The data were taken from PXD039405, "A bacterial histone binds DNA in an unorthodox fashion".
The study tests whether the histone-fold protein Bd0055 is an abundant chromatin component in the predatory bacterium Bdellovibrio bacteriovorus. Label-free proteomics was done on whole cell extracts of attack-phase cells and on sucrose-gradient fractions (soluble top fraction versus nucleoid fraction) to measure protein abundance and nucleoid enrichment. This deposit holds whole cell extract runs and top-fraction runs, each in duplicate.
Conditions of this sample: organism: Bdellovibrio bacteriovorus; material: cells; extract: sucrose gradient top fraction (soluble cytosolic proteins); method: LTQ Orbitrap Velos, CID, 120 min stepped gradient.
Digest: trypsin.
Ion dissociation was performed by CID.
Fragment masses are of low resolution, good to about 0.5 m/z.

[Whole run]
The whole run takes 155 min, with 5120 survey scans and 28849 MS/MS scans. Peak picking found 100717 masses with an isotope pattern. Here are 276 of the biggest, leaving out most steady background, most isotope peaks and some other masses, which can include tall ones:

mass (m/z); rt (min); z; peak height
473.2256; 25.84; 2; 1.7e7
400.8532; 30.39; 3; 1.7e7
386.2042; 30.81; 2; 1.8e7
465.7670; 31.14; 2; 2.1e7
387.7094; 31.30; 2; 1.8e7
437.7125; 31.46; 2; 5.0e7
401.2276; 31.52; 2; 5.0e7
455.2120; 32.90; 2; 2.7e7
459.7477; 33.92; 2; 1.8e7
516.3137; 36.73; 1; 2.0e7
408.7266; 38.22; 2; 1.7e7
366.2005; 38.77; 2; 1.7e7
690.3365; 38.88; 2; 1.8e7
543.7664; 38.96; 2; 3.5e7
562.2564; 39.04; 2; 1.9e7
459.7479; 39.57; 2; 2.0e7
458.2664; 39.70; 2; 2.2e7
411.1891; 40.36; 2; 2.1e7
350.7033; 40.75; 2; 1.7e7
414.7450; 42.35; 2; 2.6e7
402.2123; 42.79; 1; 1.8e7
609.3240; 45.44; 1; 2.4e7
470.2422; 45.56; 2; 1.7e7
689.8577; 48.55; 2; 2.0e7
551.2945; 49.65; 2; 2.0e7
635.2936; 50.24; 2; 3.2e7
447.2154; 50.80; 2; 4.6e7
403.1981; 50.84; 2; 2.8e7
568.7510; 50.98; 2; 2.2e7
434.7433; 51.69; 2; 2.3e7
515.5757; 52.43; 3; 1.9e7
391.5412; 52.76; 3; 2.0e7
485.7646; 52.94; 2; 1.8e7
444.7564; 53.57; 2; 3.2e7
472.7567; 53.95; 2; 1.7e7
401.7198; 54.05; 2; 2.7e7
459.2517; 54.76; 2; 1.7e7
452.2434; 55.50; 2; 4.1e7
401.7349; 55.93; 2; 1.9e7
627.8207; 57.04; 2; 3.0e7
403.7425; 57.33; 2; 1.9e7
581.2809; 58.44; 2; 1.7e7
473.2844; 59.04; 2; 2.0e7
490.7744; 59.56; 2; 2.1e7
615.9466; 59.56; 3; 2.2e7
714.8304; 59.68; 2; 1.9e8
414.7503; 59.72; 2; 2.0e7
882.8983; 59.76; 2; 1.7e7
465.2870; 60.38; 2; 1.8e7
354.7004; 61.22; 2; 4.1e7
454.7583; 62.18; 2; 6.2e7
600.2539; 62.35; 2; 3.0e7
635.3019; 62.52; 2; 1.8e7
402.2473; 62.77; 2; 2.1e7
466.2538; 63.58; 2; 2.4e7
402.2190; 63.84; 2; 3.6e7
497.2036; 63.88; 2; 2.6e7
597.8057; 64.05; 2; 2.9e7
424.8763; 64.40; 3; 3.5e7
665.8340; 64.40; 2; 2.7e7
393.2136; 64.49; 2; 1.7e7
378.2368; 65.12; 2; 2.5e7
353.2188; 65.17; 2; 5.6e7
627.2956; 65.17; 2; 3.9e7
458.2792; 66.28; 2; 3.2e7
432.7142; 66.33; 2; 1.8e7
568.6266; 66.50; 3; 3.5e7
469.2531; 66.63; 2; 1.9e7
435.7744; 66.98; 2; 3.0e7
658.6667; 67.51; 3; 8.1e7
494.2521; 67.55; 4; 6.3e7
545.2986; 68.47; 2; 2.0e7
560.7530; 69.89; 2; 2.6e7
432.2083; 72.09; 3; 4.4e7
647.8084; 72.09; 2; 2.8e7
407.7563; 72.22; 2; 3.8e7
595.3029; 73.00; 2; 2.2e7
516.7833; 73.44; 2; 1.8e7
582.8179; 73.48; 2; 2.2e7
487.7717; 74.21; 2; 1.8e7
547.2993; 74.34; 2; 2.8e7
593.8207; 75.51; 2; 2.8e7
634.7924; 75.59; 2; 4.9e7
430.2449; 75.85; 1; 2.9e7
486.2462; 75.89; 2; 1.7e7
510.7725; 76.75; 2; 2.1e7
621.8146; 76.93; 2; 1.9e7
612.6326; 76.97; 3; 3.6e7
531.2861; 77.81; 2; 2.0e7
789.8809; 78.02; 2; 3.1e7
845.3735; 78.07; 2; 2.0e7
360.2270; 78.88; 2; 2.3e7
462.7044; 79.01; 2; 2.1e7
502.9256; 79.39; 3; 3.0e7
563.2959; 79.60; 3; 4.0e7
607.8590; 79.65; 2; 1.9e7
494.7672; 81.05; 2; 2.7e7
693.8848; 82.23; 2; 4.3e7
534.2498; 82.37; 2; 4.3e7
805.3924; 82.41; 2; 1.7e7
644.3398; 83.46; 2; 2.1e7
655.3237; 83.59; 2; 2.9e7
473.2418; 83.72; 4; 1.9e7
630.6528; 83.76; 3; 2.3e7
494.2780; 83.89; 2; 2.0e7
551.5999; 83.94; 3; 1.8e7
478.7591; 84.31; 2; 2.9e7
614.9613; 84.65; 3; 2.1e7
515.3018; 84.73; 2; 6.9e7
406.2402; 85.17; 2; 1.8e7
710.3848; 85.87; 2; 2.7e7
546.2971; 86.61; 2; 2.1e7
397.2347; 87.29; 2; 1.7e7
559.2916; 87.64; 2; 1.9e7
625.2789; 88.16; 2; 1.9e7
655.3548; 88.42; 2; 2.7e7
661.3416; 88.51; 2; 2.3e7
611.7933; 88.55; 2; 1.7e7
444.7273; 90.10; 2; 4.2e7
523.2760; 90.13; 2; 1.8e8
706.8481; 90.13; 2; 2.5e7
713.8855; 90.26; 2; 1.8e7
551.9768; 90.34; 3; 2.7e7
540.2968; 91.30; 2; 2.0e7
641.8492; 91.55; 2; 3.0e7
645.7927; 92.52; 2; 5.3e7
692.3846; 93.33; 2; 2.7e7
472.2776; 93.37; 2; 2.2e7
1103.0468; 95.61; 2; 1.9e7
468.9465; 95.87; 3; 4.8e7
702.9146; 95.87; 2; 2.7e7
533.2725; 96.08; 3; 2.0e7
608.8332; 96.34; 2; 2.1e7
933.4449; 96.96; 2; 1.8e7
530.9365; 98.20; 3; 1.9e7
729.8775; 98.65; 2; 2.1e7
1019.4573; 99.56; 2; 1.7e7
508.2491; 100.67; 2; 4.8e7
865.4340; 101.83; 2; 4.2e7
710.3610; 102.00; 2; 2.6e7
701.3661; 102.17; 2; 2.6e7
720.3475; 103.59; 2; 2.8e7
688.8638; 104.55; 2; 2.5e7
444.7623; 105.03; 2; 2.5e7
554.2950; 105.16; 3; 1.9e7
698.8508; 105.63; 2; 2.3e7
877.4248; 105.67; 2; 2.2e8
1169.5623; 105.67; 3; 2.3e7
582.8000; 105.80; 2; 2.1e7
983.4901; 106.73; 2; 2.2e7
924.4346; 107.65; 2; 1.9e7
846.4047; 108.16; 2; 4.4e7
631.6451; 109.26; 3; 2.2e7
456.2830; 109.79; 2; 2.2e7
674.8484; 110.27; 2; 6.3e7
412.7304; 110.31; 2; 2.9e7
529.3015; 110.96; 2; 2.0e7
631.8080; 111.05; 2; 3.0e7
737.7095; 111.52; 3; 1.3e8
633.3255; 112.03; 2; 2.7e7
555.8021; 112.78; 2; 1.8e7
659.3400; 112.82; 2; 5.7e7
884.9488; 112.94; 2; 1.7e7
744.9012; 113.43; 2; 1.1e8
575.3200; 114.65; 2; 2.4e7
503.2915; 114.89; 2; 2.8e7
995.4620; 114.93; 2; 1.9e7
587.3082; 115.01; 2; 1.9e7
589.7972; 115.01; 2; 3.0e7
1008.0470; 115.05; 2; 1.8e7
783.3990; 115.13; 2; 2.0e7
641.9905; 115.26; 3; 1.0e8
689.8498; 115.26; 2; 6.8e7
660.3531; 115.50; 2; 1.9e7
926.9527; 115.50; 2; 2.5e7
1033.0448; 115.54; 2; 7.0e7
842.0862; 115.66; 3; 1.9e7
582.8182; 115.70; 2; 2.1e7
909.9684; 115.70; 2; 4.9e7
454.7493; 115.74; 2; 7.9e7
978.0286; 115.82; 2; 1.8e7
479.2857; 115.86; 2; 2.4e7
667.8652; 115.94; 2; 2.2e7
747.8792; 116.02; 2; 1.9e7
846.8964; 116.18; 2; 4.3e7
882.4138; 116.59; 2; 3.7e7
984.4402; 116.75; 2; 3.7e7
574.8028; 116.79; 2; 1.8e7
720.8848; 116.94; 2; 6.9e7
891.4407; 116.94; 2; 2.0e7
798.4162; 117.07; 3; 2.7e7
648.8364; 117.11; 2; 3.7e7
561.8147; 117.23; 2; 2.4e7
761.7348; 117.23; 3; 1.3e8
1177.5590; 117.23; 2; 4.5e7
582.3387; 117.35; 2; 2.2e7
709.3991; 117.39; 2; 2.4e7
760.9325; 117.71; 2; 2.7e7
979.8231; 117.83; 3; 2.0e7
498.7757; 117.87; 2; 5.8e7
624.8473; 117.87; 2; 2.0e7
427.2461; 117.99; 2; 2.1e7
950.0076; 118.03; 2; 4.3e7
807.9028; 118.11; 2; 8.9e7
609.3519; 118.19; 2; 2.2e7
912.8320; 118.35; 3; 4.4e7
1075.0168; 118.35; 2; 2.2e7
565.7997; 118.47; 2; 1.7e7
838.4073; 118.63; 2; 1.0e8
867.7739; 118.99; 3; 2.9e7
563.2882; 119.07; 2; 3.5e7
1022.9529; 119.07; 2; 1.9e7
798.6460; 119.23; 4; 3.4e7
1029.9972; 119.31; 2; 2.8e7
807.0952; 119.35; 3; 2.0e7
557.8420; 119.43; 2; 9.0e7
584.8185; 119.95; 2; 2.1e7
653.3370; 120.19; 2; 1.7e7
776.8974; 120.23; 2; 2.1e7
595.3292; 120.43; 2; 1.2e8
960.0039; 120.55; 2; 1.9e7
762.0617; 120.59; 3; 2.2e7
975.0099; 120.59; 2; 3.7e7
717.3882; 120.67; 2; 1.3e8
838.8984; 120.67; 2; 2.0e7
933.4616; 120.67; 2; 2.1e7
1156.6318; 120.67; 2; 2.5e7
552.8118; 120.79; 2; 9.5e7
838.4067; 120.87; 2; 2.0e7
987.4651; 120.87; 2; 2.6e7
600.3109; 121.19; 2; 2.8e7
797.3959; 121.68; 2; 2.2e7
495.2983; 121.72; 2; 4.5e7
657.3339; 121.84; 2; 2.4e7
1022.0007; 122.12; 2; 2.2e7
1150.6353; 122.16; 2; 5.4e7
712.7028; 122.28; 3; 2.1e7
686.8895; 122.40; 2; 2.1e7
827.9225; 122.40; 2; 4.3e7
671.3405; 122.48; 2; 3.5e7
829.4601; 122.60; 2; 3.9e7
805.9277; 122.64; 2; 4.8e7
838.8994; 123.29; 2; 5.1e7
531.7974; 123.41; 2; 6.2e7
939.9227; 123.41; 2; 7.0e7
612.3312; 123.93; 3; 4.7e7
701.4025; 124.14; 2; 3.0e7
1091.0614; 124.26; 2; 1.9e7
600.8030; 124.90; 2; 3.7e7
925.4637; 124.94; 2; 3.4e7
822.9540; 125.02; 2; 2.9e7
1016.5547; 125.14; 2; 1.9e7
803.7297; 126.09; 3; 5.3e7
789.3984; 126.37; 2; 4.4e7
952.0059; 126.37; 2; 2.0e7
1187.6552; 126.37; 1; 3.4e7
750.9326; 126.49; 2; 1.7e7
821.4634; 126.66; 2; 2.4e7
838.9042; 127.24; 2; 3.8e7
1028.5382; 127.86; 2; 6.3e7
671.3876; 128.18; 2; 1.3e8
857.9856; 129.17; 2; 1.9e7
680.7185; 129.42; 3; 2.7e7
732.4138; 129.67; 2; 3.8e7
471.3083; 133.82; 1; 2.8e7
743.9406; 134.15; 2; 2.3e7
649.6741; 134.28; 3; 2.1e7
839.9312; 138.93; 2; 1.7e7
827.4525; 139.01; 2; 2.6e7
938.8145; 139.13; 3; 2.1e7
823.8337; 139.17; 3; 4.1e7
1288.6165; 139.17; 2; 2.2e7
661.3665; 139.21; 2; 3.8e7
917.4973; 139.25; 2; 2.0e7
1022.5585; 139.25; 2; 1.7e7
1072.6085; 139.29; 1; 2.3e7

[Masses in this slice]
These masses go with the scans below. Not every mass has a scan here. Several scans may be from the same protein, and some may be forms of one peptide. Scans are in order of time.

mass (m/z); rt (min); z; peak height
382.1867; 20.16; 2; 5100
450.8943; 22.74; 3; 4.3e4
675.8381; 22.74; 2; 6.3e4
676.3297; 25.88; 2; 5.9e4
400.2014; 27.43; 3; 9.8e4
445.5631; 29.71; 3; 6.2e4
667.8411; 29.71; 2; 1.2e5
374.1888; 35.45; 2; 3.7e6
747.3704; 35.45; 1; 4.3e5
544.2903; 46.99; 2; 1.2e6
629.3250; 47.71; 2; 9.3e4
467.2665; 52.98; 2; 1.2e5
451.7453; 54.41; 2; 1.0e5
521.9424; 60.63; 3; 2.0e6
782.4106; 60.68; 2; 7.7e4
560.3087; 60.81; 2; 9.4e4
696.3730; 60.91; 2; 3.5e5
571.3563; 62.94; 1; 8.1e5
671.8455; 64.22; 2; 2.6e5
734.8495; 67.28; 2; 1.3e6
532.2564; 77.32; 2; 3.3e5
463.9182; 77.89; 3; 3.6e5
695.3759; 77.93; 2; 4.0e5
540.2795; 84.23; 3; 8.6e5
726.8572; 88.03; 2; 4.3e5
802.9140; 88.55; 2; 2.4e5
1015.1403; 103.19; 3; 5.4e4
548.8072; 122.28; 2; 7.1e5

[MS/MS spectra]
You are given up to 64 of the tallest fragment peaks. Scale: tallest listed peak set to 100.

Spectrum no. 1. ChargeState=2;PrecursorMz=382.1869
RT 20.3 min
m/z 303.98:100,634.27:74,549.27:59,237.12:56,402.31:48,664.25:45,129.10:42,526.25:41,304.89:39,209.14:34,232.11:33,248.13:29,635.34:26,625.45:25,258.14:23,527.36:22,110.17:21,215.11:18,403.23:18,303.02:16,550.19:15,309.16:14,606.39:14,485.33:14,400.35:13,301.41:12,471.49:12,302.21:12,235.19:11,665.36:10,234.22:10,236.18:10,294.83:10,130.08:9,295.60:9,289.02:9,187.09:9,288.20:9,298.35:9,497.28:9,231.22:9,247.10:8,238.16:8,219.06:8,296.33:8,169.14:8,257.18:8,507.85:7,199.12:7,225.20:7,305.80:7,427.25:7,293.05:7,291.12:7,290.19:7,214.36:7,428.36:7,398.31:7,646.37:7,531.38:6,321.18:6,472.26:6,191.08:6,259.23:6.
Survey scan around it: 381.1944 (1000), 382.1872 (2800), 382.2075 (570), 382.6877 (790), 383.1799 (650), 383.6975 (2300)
Leading candidate: VDM(+15.99)PASK
Match confidence: near certain, 98%
Source protein: Small ribosomal subunit protein uS8 (rpsH, Q6MJ26)
Fragment assignments: y2 = 234.22, y4 = 402.31, y5 = 549.27, y6 = 664.25, b2 = 215.11, y1-H2O = 129.10, y3-NH3 = 288.20, y5-H2O = 531.38, y6-H2O = 646.37, a2 = 187.09, y4 isotope = 403.23, y5 isotope = 550.19, y6 isotope = 665.36

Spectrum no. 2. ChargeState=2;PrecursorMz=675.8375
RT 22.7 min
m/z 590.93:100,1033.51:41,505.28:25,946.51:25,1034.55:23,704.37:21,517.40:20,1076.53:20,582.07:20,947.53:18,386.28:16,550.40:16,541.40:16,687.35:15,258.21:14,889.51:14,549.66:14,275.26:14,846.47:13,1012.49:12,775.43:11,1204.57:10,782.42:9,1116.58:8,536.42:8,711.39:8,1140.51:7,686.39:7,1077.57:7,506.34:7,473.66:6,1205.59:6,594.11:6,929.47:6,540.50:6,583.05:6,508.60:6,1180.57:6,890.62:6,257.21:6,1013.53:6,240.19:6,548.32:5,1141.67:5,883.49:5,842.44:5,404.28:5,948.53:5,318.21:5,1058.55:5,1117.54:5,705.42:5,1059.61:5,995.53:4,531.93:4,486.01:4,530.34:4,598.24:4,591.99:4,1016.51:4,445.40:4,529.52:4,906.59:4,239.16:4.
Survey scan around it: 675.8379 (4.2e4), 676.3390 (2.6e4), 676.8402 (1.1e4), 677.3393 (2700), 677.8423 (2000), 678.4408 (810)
Leading candidate: GIM(+15.99)SGK(+57.02)QATEQK
Match confidence: very likely, 90%
Source protein: Small ribosomal subunit protein uS8 (rpsH, Q6MJ26)
Fragment assignments: y2 = 275.26, y3 = 404.28, y4 = 505.28, y6 = 704.37, y7 = 889.51, y7(2+) = 445.40, y8 = 946.51, y9 = 1033.51, y9(2+) = 517.40, y10 = 1180.57, y10(2+) = 590.93, b3 = 318.21, b7 = 775.43, b8 = 846.47, b9 = 947.53, b10 = 1076.53, b11 = 1204.57, y2-H2O = 257.21, y2-NH3 = 258.21, y3-H2O = 386.28, y6-H2O = 686.39, y6-NH3 = 687.35, y9-NH3 = 1016.51, b10-H2O = 1058.55, y4 isotope = 506.34, y6 isotope = 705.42, y7 isotope = 890.62, b9 isotope = 948.53, y9 isotope = 1034.55, b10 isotope = 1077.57, b11 isotope = 1205.59

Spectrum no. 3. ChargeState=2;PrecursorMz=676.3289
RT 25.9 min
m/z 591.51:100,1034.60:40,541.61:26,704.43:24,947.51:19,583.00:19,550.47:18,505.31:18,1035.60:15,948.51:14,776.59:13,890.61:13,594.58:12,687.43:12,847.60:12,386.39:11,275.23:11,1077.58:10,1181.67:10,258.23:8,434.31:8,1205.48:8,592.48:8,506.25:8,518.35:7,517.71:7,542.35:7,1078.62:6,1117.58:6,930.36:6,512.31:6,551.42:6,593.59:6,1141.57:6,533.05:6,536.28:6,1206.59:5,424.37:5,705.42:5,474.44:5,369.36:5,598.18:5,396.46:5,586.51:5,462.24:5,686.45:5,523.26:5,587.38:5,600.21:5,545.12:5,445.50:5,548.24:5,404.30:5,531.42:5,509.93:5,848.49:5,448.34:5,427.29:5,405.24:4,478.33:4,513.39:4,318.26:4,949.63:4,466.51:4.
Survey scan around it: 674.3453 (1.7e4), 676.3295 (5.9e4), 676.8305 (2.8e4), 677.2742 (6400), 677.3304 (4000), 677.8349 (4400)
Against scan 2, the neutral mass is about 0.98 Da heavier. Shared peaks include that scan's b3, y2, y3, y4 and y6.
Leading candidate: GIM(+15.99)SGK(+58.01)QATEQK
Match confidence: likely, 75%
Other possibilities: something unlisted [long shot, 25%]
Source protein: Small ribosomal subunit protein uS8 (rpsH, Q6MJ26), if the peptide is right
Fragment assignments: y2 = 275.23, y3 = 404.30, y4 = 505.31, y6 = 704.43, y7 = 890.61, y8 = 947.51, y8(2+) = 474.44, y9 = 1034.60, y10 = 1181.67, y10(2+) = 591.51, b3 = 318.26, b4 = 405.24, b5 = 462.24, b8 = 847.60, b10 = 1077.58, b11 = 1205.48, y2-NH3 = 258.23, y6-H2O = 686.45, y6-NH3 = 687.43, a5 = 434.31, y4 isotope = 506.25, y6 isotope = 705.42, b8 isotope = 848.49, y9 isotope = 1035.60, b10 isotope = 1078.62, b11 isotope = 1206.59

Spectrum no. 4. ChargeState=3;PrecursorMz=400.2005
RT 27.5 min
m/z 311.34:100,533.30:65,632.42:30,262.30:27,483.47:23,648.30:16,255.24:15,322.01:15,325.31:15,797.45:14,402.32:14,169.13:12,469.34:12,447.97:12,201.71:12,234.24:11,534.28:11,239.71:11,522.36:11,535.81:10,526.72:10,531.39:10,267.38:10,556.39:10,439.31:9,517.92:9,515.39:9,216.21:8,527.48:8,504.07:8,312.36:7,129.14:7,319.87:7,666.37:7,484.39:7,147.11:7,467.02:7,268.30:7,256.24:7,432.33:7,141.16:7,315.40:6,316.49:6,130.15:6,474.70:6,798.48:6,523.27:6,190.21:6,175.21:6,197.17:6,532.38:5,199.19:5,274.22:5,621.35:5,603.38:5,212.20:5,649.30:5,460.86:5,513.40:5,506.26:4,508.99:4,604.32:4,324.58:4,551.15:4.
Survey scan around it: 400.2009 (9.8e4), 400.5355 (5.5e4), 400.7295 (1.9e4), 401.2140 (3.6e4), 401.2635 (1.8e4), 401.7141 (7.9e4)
Leading candidate: HEK(+57.02)VDMPASK
Match confidence: likely, 65%
Other possibilities: something unlisted [long shot, 35%]
Source protein: Small ribosomal subunit protein uS8 (rpsH, Q6MJ26), if the peptide is right
Fragment assignments: y1 = 147.11, y2 = 234.24, y4 = 402.32, y4(2+) = 201.71, y5 = 533.30, y5(2+) = 267.38, y6 = 648.30, y8(2+) = 467.02, y9(2+) = 531.39, b5 = 666.37, b6 = 797.45, b7(2+) = 447.97, b8(2+) = 483.47, b9(2+) = 526.72, y1-H2O = 129.14, y2-H2O = 216.21, y9-H2O(2+) = 522.36, b9-H2O(2+) = 517.92, y5 isotope = 534.28, y6 isotope = 649.30, b6 isotope = 798.48

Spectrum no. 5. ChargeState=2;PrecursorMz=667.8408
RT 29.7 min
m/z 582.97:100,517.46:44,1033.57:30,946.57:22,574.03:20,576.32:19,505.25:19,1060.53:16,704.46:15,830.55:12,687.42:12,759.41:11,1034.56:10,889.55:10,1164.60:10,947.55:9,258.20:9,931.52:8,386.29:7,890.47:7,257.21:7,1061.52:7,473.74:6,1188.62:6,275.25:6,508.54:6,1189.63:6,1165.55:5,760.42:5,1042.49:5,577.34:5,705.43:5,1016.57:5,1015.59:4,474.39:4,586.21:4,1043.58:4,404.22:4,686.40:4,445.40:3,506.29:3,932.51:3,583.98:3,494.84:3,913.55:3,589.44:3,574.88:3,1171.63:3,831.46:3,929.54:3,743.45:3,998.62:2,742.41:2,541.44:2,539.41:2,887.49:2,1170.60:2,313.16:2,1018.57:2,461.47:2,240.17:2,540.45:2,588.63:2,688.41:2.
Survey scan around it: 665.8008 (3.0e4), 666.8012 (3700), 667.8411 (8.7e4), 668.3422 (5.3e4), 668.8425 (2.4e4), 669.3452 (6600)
Relative to scan 2, this peptide measures about 15.99 Da lighter. The peaks in common include that scan's y3, y4, y6, y7, y7(2+), y8, y9 and y9(2+). Shifted by that mass: scan 2's b7 to 759.41, b8 to 830.55, b9 to 931.52, b10 to 1060.53, b11 to 1188.62.
Leading candidate: GIMSGK(+57.02)QATEQK
Match confidence: very likely, 90%
Source protein: Small ribosomal subunit protein uS8 (rpsH, Q6MJ26)
Fragment assignments: y2 = 275.25, y3 = 404.22, y4 = 505.25, y5 = 576.32, y6 = 704.46, y7 = 889.55, y7(2+) = 445.40, y8 = 946.57, y9 = 1033.57, y9(2+) = 517.46, y10 = 1164.60, y10(2+) = 582.97, b7 = 759.41, b8 = 830.55, b9 = 931.52, b10 = 1060.53, b11 = 1188.62, y2-H2O = 257.21, y2-NH3 = 258.20, y3-H2O = 386.29, y6-H2O = 686.40, y6-NH3 = 687.42, y8-NH3 = 929.54, y9-H2O = 1015.59, y9-NH3 = 1016.57, y10-H2O(2+) = 574.03, b7-NH3 = 742.41, b9-H2O = 913.55, b10-H2O = 1042.49, b11-H2O = 1170.60, b11-NH3 = 1171.63, y4 isotope = 506.29, y5 isotope = 577.34, y6-NH3 isotope = 688.41, y6 isotope = 705.43, b7 isotope = 760.42, b8 isotope = 831.46, y7 isotope = 890.47, b9 isotope = 932.51, y8 isotope = 947.55, y9 isotope = 1034.56, b10 isotope = 1061.52, y10 isotope = 1165.55, b11 isotope = 1189.63

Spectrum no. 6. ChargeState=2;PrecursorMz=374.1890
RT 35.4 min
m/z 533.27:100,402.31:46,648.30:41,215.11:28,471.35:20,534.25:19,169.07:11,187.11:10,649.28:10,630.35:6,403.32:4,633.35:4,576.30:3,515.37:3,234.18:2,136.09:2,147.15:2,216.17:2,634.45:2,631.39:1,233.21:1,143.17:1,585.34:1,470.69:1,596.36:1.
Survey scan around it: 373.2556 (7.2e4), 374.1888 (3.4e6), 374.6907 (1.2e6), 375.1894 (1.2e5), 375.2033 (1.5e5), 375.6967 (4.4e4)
Against scan 1, the neutral mass is about 16.00 Da lighter. The peaks in common include that scan's b2, y2 and y4. Shifted by that mass: that scan's y5 to 533.27, y6 to 648.30.
Leading candidate: VDMPASK
Match confidence: near certain, 99%
Source protein: Small ribosomal subunit protein uS8 (rpsH, Q6MJ26)
Fragment assignments: y1 = 147.15, y2 = 234.18, y4 = 402.31, y5 = 533.27, y6 = 648.30, b2 = 215.11, y5-H2O = 515.37, y6-H2O = 630.35, a2 = 187.11, y4 isotope = 403.32, y5 isotope = 534.25, y6 isotope = 649.28

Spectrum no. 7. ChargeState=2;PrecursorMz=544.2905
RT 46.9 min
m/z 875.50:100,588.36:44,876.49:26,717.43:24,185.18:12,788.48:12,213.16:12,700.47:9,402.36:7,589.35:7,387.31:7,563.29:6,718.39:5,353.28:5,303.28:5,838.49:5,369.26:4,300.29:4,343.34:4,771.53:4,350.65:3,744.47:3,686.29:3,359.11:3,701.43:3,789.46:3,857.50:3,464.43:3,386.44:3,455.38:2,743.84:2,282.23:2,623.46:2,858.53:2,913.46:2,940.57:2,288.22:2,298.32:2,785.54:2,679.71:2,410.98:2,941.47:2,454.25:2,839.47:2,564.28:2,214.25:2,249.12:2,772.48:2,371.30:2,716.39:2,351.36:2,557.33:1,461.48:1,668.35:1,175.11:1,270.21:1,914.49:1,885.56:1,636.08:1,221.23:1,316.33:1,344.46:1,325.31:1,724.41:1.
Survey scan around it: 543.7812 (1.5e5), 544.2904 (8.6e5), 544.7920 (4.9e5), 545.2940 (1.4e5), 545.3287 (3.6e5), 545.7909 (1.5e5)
Leading candidate: VISAEGEVQR
Match confidence: near certain, 99%
Source protein: Band 7 protein (Bd2304, Q6MKS9)
Fragment assignments: y2 = 303.28, y3 = 402.36, y5 = 588.36, y6 = 717.43, y7 = 788.48, y8 = 875.50, b2 = 213.16, b3 = 300.29, b7 = 686.29, b8 = 785.54, b9 = 913.46, y6-NH3 = 700.47, y7-NH3 = 771.53, y8-H2O = 857.50, b3-H2O = 282.23, b4-H2O = 353.28, a2 = 185.18, a4 = 343.34, y5 isotope = 589.35, y6-NH3 isotope = 701.43, y6 isotope = 718.39, y7-NH3 isotope = 772.48, y7 isotope = 789.46, y8 isotope = 876.49, b9 isotope = 914.49

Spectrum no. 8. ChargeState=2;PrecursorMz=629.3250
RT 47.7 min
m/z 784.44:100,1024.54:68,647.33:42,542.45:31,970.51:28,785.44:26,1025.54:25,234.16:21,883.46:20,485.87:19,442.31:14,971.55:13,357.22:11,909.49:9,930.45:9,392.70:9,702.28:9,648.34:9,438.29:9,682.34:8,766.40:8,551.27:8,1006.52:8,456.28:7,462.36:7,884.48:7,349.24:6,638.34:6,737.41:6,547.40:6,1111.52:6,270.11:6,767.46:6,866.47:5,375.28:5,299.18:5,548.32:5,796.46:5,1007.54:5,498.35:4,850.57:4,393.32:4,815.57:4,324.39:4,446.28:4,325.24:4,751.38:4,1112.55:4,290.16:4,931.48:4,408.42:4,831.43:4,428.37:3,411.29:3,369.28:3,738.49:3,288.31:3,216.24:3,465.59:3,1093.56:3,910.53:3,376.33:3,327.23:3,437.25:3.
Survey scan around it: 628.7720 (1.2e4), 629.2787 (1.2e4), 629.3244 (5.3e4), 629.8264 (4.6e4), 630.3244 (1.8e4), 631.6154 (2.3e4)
Leading candidate: SSLSVHANLDSK
Match confidence: near certain, 99%
Source protein: CDP-D-glucose-4,6-dehydratase (rfbG, Q6MMG6)
Fragment assignments: y2 = 234.16, y3 = 349.24, y4 = 462.36, y6 = 647.33, y7 = 784.44, y7(2+) = 392.70, y8 = 883.46, y8(2+) = 442.31, y9 = 970.51, y9(2+) = 485.87, y10(2+) = 542.45, b3 = 288.31, b4 = 375.28, b7 = 682.34, b8 = 796.46, b9 = 909.49, b10 = 1024.54, b11 = 1111.52, y2-H2O = 216.24, y7-H2O = 766.40, y8-NH3 = 866.47, b3-H2O = 270.11, b4-H2O = 357.22, b5-H2O = 456.28, b10-H2O = 1006.52, b11-H2O = 1093.56, a5 = 446.28, y6 isotope = 648.34, y7 isotope = 785.44, y8 isotope = 884.48, b9 isotope = 910.53, y9 isotope = 971.55, b10 isotope = 1025.54, b11 isotope = 1112.55

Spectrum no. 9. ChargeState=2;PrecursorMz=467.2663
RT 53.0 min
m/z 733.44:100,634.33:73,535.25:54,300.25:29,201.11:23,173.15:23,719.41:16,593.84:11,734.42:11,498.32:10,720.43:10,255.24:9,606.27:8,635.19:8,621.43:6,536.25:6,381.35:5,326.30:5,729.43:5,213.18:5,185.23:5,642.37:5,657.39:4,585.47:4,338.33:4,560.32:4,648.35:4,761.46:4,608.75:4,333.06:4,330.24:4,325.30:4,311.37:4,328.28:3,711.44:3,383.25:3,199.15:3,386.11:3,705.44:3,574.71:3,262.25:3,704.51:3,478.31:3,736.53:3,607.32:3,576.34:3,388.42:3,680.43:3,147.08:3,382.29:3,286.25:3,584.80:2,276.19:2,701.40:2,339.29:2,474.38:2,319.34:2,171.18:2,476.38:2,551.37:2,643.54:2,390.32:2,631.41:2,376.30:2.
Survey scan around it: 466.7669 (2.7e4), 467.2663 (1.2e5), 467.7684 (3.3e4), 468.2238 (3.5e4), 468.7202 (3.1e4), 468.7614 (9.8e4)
Leading candidate: SLVVVSSDK
Match confidence: near certain, 99%
Source protein: CDP-D-glucose-4,6-dehydratase (rfbG, Q6MMG6)
Fragment assignments: y1 = 147.08, y2 = 262.25, y5 = 535.25, y6 = 634.33, y7 = 733.44, b2 = 201.11, b3 = 300.25, b5 = 498.32, b6 = 585.47, a2 = 173.15, y5 isotope = 536.25, y6 isotope = 635.19, y7 isotope = 734.42

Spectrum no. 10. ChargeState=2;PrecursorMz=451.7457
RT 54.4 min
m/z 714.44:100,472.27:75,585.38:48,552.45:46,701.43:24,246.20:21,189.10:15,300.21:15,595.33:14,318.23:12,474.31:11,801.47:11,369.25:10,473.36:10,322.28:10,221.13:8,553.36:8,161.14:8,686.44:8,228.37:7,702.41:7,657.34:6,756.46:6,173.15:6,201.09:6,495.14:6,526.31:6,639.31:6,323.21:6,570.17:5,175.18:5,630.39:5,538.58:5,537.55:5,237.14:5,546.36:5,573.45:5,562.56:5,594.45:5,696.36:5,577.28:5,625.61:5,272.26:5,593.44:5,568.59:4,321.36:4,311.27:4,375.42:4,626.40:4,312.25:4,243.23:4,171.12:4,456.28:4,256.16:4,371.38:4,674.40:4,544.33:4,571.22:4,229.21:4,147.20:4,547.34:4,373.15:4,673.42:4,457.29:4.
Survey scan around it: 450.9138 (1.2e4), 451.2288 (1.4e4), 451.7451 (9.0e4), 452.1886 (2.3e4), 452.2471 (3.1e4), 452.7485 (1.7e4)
Leading candidate: TSELPEVK
Match confidence: near certain, 99%
Source protein: Peptidyl-prolyl cis-trans isomerase (B9G79_09580, A0A1Z3N8M7)
Fragment assignments: y1 = 147.20, y2 = 246.20, y4 = 472.27, y5 = 585.38, y6 = 714.44, y7 = 801.47, b2 = 189.10, b3 = 318.23, b6 = 657.34, b7 = 756.46, b2-H2O = 171.12, b3-H2O = 300.21, b6-H2O = 639.31, a2 = 161.14, y4 isotope = 473.36

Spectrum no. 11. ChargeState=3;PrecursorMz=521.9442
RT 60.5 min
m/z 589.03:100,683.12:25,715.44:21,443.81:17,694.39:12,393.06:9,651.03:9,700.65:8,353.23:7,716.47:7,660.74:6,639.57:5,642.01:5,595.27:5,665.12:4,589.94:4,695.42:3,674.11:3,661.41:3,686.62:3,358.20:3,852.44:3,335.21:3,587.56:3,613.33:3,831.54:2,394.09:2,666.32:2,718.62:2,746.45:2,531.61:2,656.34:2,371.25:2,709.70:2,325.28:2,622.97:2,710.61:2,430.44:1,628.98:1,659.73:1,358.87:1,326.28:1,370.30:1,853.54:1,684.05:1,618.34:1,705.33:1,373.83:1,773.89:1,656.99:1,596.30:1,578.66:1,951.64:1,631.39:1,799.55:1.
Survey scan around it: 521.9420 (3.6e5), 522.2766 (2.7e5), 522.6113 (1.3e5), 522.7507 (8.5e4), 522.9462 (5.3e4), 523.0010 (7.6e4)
Leading candidate: QASTPQVHPDLSGVK
Match confidence: near certain, 99%
Source protein: J domain-containing protein (Bd1136, Q6MNU7)
Fragment assignments: y7 = 715.44, y7(2+) = 358.20, y8 = 852.44, y11(2+) = 589.03, y11(3+) = 393.06, y12(2+) = 639.57, y13(2+) = 683.12, y14(2+) = 718.62, b6 = 613.33, b6-H2O = 595.27, b7-H2O = 694.39, b13-H2O(2+) = 651.03, b14-H2O(2+) = 700.65, b6-H2O isotope = 596.30, b7-H2O isotope = 695.42, y7 isotope = 716.47, y8 isotope = 853.54

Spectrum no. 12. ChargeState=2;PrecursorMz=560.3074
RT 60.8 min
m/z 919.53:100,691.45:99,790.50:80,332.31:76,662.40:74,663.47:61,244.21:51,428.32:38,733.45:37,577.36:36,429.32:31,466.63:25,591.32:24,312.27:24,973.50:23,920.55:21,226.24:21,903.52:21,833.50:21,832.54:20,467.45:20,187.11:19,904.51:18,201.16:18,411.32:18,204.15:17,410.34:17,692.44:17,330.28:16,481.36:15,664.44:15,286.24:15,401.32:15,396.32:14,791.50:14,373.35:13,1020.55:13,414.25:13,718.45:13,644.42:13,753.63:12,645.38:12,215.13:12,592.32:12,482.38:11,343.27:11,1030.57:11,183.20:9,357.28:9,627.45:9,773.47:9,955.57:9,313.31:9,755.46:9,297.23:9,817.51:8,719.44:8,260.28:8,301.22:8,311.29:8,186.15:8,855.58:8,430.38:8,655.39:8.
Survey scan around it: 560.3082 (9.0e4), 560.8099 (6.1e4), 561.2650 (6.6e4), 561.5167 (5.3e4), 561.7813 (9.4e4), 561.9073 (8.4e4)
Leading candidate: VTEVNGM(+15.99)LIK
Match confidence: near certain, 99%
Source protein: Flagellum-specific ATP synthase (fliI, Q6MHY3)
Fragment assignments: y2 = 260.28, y3 = 373.35, y5 = 577.36, y6 = 691.45, y7 = 790.50, y8 = 919.53, y9 = 1020.55, b2 = 201.16, b3 = 330.28, b9 = 973.50, y7-NH3 = 773.47, b2-H2O = 183.20, b3-H2O = 312.27, b4-H2O = 411.32, b9-H2O = 955.57, a4 = 401.32, y6 isotope = 692.44, y7 isotope = 791.50, y8 isotope = 920.55

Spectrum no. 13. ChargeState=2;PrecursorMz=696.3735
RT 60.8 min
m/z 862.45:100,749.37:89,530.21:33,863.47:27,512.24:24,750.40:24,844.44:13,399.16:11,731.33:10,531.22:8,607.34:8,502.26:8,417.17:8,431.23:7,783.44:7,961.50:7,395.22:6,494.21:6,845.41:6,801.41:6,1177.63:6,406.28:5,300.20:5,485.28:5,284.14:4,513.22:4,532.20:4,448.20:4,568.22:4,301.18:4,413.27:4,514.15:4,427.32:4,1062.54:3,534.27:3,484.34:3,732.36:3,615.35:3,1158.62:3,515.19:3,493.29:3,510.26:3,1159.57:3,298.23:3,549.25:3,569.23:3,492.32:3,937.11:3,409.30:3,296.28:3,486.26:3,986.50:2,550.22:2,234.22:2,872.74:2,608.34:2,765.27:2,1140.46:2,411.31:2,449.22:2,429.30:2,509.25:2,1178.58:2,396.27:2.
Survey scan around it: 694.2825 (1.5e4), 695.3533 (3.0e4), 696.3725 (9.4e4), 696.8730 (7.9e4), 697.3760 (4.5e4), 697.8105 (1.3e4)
Leading candidate: ITDTVIGTGQTASK
Match confidence: near certain, 99%
Source protein: Peptidyl-prolyl cis-trans isomerase (B9G79_09580, A0A1Z3N8M7)
Fragment assignments: y2 = 234.22, y4 = 406.28, y5 = 534.27, y8 = 749.37, y9 = 862.45, y10 = 961.50, y11 = 1062.54, y12 = 1177.63, b4 = 431.23, b5 = 530.21, b8 = 801.41, b10 = 986.50, b12 = 1158.62, y8-H2O = 731.33, y9-H2O = 844.44, b4-H2O = 413.27, b5-H2O = 512.24, b8-H2O = 783.44, a5 = 502.26, a6 = 615.35, b5-H2O isotope = 513.22, b5 isotope = 531.22, y8 isotope = 750.40, y9 isotope = 863.47, y12 isotope = 1178.58

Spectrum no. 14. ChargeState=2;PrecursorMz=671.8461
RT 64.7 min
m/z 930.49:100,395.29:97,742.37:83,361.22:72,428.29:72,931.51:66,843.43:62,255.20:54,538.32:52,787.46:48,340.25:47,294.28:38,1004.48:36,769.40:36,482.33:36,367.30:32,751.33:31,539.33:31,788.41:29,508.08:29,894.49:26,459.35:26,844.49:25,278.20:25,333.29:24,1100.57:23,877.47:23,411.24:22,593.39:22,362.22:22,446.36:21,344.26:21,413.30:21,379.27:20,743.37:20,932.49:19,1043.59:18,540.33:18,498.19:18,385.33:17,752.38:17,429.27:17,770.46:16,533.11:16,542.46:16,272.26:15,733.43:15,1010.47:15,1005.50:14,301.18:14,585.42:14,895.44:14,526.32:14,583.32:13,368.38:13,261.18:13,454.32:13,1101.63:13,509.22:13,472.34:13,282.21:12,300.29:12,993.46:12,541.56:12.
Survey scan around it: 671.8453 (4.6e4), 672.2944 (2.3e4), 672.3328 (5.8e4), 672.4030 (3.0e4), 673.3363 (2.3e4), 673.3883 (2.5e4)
Leading candidate: EIGLSTGEPPSQK
Match confidence: near certain, 99%
Source protein: Flagellum-specific ATP synthase (fliI, Q6MHY3)
Fragment assignments: y3 = 362.22, y4 = 459.35, y7 = 742.37, y8 = 843.43, y9 = 930.49, y10 = 1043.59, y11 = 1100.57, b3 = 300.29, b4 = 413.30, b8 = 787.46, y3-H2O = 344.26, b3-H2O = 282.21, b4-H2O = 395.29, b5-H2O = 482.33, b6-H2O = 583.32, b8-H2O = 769.40, a3 = 272.26, a4 = 385.33, a5 = 472.34, y7 isotope = 743.37, b8-H2O isotope = 770.46, b8 isotope = 788.41, y8 isotope = 844.49, y9 isotope = 931.51, y11 isotope = 1101.63

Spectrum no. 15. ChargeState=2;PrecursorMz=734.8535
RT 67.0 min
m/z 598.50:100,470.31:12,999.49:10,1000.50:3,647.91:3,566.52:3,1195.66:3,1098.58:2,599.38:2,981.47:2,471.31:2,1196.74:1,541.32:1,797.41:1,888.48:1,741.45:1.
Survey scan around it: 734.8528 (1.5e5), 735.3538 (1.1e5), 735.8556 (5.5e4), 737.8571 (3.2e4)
Leading candidate: DSAPPLM(+15.99)EAAPPEK
Match confidence: very likely, 90%
Source protein: J domain-containing protein (Bd1136, Q6MNU7)
Fragment assignments: y4 = 470.31, y5 = 541.32, y7 = 741.45, y8 = 888.48, y10 = 1098.58, y11 = 1195.66, y11(2+) = 598.50, b10 = 999.49, b10-H2O = 981.47, y4 isotope = 471.31, b10 isotope = 1000.50, y11 isotope = 1196.74

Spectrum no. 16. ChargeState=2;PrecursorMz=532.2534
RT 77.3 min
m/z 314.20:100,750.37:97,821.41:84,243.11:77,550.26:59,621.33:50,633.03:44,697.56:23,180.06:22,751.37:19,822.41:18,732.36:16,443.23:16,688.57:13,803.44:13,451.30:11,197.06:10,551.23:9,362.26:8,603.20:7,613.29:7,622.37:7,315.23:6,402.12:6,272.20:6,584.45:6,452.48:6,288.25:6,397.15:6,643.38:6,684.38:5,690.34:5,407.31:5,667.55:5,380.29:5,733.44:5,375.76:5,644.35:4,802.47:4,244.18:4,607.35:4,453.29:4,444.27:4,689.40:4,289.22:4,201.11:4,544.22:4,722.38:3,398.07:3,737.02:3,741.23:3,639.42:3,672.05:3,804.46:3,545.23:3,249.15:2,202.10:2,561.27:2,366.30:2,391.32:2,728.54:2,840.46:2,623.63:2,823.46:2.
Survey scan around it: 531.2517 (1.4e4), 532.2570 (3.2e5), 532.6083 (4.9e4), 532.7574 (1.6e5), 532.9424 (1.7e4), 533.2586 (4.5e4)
Leading candidate: unassigned

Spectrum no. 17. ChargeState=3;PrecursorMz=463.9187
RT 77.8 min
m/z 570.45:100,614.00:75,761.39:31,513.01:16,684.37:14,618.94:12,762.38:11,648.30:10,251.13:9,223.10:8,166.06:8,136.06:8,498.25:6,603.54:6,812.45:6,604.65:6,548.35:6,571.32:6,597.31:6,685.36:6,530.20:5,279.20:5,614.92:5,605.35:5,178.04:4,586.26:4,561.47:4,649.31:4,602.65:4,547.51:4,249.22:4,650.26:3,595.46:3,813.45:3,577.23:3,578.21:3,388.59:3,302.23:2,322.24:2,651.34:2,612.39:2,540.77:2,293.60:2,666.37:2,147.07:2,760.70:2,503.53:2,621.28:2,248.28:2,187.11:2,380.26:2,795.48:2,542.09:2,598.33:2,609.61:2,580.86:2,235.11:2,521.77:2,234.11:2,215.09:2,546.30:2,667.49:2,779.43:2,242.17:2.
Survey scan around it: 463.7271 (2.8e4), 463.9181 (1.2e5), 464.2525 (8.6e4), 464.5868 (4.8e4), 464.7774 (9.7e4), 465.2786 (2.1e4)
Leading candidate: YSDVIQSVHLTK
Match confidence: near certain, 99%
Source protein: Flagellum-specific ATP synthase (fliI, Q6MHY3)
Fragment assignments: y1 = 147.07, y2 = 248.28, y4 = 498.25, y5 = 597.31, y6 = 684.37, y7 = 812.45, y9(2+) = 513.01, y10(2+) = 570.45, y11(2+) = 614.00, b2 = 251.13, y6-H2O = 666.37, a2 = 223.10, y5 isotope = 598.33, y6 isotope = 685.36, y7 isotope = 813.45

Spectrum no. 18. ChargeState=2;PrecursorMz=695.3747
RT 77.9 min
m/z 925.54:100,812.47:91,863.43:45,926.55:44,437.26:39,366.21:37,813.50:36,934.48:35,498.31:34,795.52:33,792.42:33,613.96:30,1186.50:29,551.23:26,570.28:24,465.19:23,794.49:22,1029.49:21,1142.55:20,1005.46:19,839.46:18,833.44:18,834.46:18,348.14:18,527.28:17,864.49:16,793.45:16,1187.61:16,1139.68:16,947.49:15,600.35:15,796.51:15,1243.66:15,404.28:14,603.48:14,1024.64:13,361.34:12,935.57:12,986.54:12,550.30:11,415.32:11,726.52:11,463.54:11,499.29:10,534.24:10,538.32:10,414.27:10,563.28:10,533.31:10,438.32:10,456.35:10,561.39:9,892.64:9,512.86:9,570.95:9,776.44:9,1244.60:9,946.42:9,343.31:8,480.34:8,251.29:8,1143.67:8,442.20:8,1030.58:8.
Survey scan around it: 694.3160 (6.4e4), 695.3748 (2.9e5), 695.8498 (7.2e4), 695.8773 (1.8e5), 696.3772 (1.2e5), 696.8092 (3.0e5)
Same neutral mass as scan 17, at another charge and at about the same time. Recurring here: scan 17's y4, y7, y9(2+), y10(2+) and y11(2+).
Leading candidate: YSDVIQSVHLTK
Match confidence: near certain, 99%
Source protein: Flagellum-specific ATP synthase (fliI, Q6MHY3)
Fragment assignments: y3 = 361.34, y4 = 498.31, y7 = 812.47, y8 = 925.54, y8(2+) = 463.54, y9 = 1024.64, y9(2+) = 512.86, y10 = 1139.68, y10(2+) = 570.28, y11(2+) = 613.96, b3 = 366.21, b4 = 465.19, b9 = 1029.49, b10 = 1142.55, b11 = 1243.66, y7-H2O = 794.49, b3-H2O = 348.14, b7-NH3 = 776.44, a5 = 550.30, y4 isotope = 499.29, y7 isotope = 813.50, y8 isotope = 926.55, b9 isotope = 1030.58, b10 isotope = 1143.67, b11 isotope = 1244.60

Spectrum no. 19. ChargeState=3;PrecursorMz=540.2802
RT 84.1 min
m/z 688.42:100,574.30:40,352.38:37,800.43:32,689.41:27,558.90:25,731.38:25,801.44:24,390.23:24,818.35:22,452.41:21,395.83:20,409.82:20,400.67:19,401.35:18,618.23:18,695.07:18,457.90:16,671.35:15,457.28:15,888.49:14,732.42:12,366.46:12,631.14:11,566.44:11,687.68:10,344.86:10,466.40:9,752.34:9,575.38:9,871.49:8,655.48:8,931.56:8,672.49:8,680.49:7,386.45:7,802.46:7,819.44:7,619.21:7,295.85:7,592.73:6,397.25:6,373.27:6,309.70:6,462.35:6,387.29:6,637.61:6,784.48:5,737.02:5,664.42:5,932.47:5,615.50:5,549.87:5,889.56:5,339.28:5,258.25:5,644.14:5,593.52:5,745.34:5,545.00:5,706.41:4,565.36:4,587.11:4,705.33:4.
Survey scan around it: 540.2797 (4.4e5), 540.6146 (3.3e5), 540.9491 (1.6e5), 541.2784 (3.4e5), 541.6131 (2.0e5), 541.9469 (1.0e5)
Leading candidate: none found

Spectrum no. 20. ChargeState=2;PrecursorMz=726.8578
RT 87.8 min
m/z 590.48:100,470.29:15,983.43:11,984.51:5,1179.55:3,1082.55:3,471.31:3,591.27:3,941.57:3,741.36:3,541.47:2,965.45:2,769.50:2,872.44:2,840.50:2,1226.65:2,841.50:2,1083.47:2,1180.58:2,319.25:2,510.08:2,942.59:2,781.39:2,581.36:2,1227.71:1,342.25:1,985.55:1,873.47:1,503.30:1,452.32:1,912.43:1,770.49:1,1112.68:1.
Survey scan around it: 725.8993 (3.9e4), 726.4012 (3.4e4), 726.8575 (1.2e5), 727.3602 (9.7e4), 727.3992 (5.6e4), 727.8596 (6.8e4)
Against scan 15, this peptide measures about 15.99 Da lighter. Shared peaks include scan 15's y4, y5 and y7. Shifted by that mass, divided by the ion's charge: scan 15's b10 to 983.43, y10 to 1082.55, y11 to 1179.55, y11(2+) to 590.48.
Leading candidate: DSAPPLMEAAPPEK
Match confidence: near certain, 99%
Source protein: J domain-containing protein (Bd1136, Q6MNU7)
Fragment assignments: y4 = 470.29, y5 = 541.47, y7 = 741.36, y10 = 1082.55, y11 = 1179.55, y11(2+) = 590.48, b9 = 912.43, b10 = 983.43, b10-H2O = 965.45, y4 isotope = 471.31, b10 isotope = 984.51, y10 isotope = 1083.47, y11 isotope = 1180.58

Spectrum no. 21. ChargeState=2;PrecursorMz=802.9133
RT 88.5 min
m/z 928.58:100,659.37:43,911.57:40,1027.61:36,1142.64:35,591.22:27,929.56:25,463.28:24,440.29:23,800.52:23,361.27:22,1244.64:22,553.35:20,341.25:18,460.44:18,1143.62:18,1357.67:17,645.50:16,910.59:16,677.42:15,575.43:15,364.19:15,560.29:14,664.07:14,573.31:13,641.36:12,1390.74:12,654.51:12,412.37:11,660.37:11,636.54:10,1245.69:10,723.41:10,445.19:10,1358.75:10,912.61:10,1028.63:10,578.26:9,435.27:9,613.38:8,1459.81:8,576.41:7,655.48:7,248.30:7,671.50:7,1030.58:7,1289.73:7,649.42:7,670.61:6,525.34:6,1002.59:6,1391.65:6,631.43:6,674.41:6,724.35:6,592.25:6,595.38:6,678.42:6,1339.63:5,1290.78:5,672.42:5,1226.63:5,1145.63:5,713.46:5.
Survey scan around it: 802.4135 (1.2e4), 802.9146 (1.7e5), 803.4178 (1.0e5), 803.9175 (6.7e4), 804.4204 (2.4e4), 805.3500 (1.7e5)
Leading candidate: TITM(+15.99)DVQPQDVITK
Match confidence: near certain, 99%
Source protein: Band 7 protein (Bd2304, Q6MKS9)
Fragment assignments: y2 = 248.30, y3 = 361.27, y4 = 460.44, y5 = 575.43, y7 = 800.52, y8 = 928.58, y9 = 1027.61, y10 = 1142.64, y11 = 1289.73, y11(2+) = 645.50, y12 = 1390.74, b4 = 463.28, b5 = 578.26, b6 = 677.42, b9 = 1030.58, b10 = 1145.63, b11 = 1244.64, b12 = 1357.67, y8-H2O = 910.59, y8-NH3 = 911.57, y11-H2O(2+) = 636.54, b4-H2O = 445.19, b5-H2O = 560.29, b6-H2O = 659.37, b11-H2O = 1226.63, b12-H2O = 1339.63, a4 = 435.27, a6 = 649.42, a9 = 1002.59, y5 isotope = 576.41, b6-H2O isotope = 660.37, b6 isotope = 678.42, y8-NH3 isotope = 912.61, y8 isotope = 929.56, y9 isotope = 1028.63, y10 isotope = 1143.62, b11 isotope = 1245.69, y11 isotope = 1290.78, b12 isotope = 1358.75, y12 isotope = 1391.65

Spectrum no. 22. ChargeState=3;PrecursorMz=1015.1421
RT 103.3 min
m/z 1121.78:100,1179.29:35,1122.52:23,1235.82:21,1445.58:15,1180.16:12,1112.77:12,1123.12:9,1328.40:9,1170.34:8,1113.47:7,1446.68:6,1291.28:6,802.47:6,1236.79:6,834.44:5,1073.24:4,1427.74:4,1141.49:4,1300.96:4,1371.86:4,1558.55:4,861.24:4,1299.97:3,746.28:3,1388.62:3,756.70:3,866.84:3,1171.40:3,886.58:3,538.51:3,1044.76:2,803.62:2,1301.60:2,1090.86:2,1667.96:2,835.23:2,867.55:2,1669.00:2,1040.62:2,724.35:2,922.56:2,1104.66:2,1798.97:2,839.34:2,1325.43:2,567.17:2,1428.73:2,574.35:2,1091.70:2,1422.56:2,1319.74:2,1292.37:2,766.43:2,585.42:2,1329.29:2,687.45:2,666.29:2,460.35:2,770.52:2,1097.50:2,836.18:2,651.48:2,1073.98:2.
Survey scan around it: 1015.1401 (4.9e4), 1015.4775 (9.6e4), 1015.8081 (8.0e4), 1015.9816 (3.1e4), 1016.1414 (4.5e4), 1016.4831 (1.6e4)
Leading candidate: LSTSGQIDPGFGTDGVYNHTETGNTVYGR
Match confidence: near certain, 99%
Source protein: Uncharacterized protein (Bd2346, Q6MKP2)
Fragment assignments: y8 = 867.55, y15 = 1667.96, y15(2+) = 834.44, y19(2+) = 1044.76, y20(2+) = 1073.24, y21(2+) = 1121.78, y22(2+) = 1179.29, y23(2+) = 1235.82, y24(3+) = 866.84, y25(2+) = 1328.40, y26(2+) = 1371.86, b8 = 802.47, y21-H2O(2+) = 1112.77, b8 isotope = 803.62, y15 isotope = 1669.00

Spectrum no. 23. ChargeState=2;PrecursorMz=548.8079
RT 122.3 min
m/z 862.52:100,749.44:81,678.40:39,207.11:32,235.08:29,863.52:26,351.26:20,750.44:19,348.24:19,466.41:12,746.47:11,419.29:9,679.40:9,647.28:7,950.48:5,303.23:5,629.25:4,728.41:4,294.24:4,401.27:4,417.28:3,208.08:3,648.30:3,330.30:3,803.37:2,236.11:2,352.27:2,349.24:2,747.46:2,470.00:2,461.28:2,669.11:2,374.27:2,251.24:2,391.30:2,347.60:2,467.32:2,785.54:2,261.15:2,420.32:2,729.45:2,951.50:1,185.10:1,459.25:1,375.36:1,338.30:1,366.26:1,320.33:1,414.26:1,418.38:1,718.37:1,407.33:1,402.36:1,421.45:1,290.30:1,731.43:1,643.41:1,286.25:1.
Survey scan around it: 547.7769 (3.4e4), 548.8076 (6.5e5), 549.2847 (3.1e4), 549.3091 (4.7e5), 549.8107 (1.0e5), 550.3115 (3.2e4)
Leading candidate: SFLAEVVGFK
Match confidence: near certain, 99%
Source protein: Flagellum-specific ATP synthase (fliI, Q6MHY3)
Fragment assignments: y2 = 294.24, y3 = 351.26, y6 = 678.40, y7 = 749.44, y8 = 862.52, b2 = 235.08, b3 = 348.24, b4 = 419.29, b6 = 647.28, b7 = 746.47, b8 = 803.37, b9 = 950.48, b3-H2O = 330.30, b4-H2O = 401.27, b6-H2O = 629.25, b7-H2O = 728.41, a2 = 207.11, y3 isotope = 352.27, b4-H2O isotope = 402.36, b4 isotope = 420.32, b6 isotope = 648.30, y6 isotope = 679.40, b7-H2O isotope = 729.45, b7 isotope = 747.46, y7 isotope = 750.44, y8 isotope = 863.52, b9 isotope = 951.50

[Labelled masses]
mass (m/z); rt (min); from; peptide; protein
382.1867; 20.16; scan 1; VDM(+15.99)PASK; rpsH
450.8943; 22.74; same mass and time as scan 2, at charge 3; GIM(+15.99)SGK(+57.02)QATEQK; rpsH
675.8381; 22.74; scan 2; GIM(+15.99)SGK(+57.02)QATEQK; rpsH
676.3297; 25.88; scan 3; GIM(+15.99)SGK(+58.01)QATEQK (uncertain); rpsH, if the peptide is right
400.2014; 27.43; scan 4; HEK(+57.02)VDMPASK (uncertain); rpsH, if the peptide is right
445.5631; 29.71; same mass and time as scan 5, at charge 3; GIMSGK(+57.02)QATEQK; rpsH
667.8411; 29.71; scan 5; GIMSGK(+57.02)QATEQK; rpsH
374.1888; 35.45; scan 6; VDMPASK; rpsH
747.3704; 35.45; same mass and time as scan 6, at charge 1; VDMPASK; rpsH
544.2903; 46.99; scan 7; VISAEGEVQR; Band 7 protein (Q6MKS9)
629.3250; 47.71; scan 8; SSLSVHANLDSK; rfbG
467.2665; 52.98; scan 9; SLVVVSSDK; rfbG
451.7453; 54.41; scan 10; TSELPEVK; Peptidyl-prolyl cis-trans isomerase (A0A1Z3N8M7)
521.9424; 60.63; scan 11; QASTPQVHPDLSGVK; J domain-containing protein (Q6MNU7)
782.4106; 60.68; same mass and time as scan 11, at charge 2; QASTPQVHPDLSGVK; J domain-containing protein (Q6MNU7)
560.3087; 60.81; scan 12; VTEVNGM(+15.99)LIK; fliI
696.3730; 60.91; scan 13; ITDTVIGTGQTASK; Peptidyl-prolyl cis-trans isomerase (A0A1Z3N8M7)
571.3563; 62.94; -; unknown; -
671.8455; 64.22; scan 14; EIGLSTGEPPSQK; fliI
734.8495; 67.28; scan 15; DSAPPLM(+15.99)EAAPPEK; J domain-containing protein (Q6MNU7)
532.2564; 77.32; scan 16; unknown; -
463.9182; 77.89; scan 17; YSDVIQSVHLTK; fliI
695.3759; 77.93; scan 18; YSDVIQSVHLTK; fliI
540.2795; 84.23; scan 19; unknown; -
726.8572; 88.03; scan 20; DSAPPLMEAAPPEK; J domain-containing protein (Q6MNU7)
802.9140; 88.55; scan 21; TITM(+15.99)DVQPQDVITK; Band 7 protein (Q6MKS9)
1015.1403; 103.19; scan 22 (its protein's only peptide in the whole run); LSTSGQIDPGFGTDGVYNHTETGNTVYGR; Uncharacterized protein (Q6MKP2) (rests on one peptide)
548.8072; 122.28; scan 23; SFLAEVVGFK; fliI

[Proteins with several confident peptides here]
- Scans 1, 2, 5 and 6: 2 peptides of Small ribosomal subunit protein uS8 (rpsH, Q6MJ26). These scans cover residues 22-28 and 108-119 of its 129 residues. Scans 3 and 4 may belong here too.
- Scans 7 and 21: 2 peptides of Band 7 protein (Bd2304, Q6MKS9). These scans cover residues 61-74 and 184-193 of its 250 residues.
- Scans 8 and 9: 2 peptides of CDP-D-glucose-4,6-dehydratase (rfbG, Q6MMG6). These scans cover residues 124-132 and 293-304 of its 341 residues.
- Scans 10 and 13: 2 peptides of Peptidyl-prolyl cis-trans isomerase (B9G79_09580, A0A1Z3N8M7). These scans cover residues 2-23 of its 115 residues.
- Scans 11, 15 and 20: 2 peptides of J domain-containing protein (Bd1136, Q6MNU7). These scans cover residues 40-53 and 62-76 of its 139 residues.
- Scans 12, 14, 17, 18 and 23: 4 peptides of Flagellum-specific ATP synthase (fliI, Q6MHY3). These scans cover residues 11-22, 27-36, 58-67 and 270-282 of its 442 residues.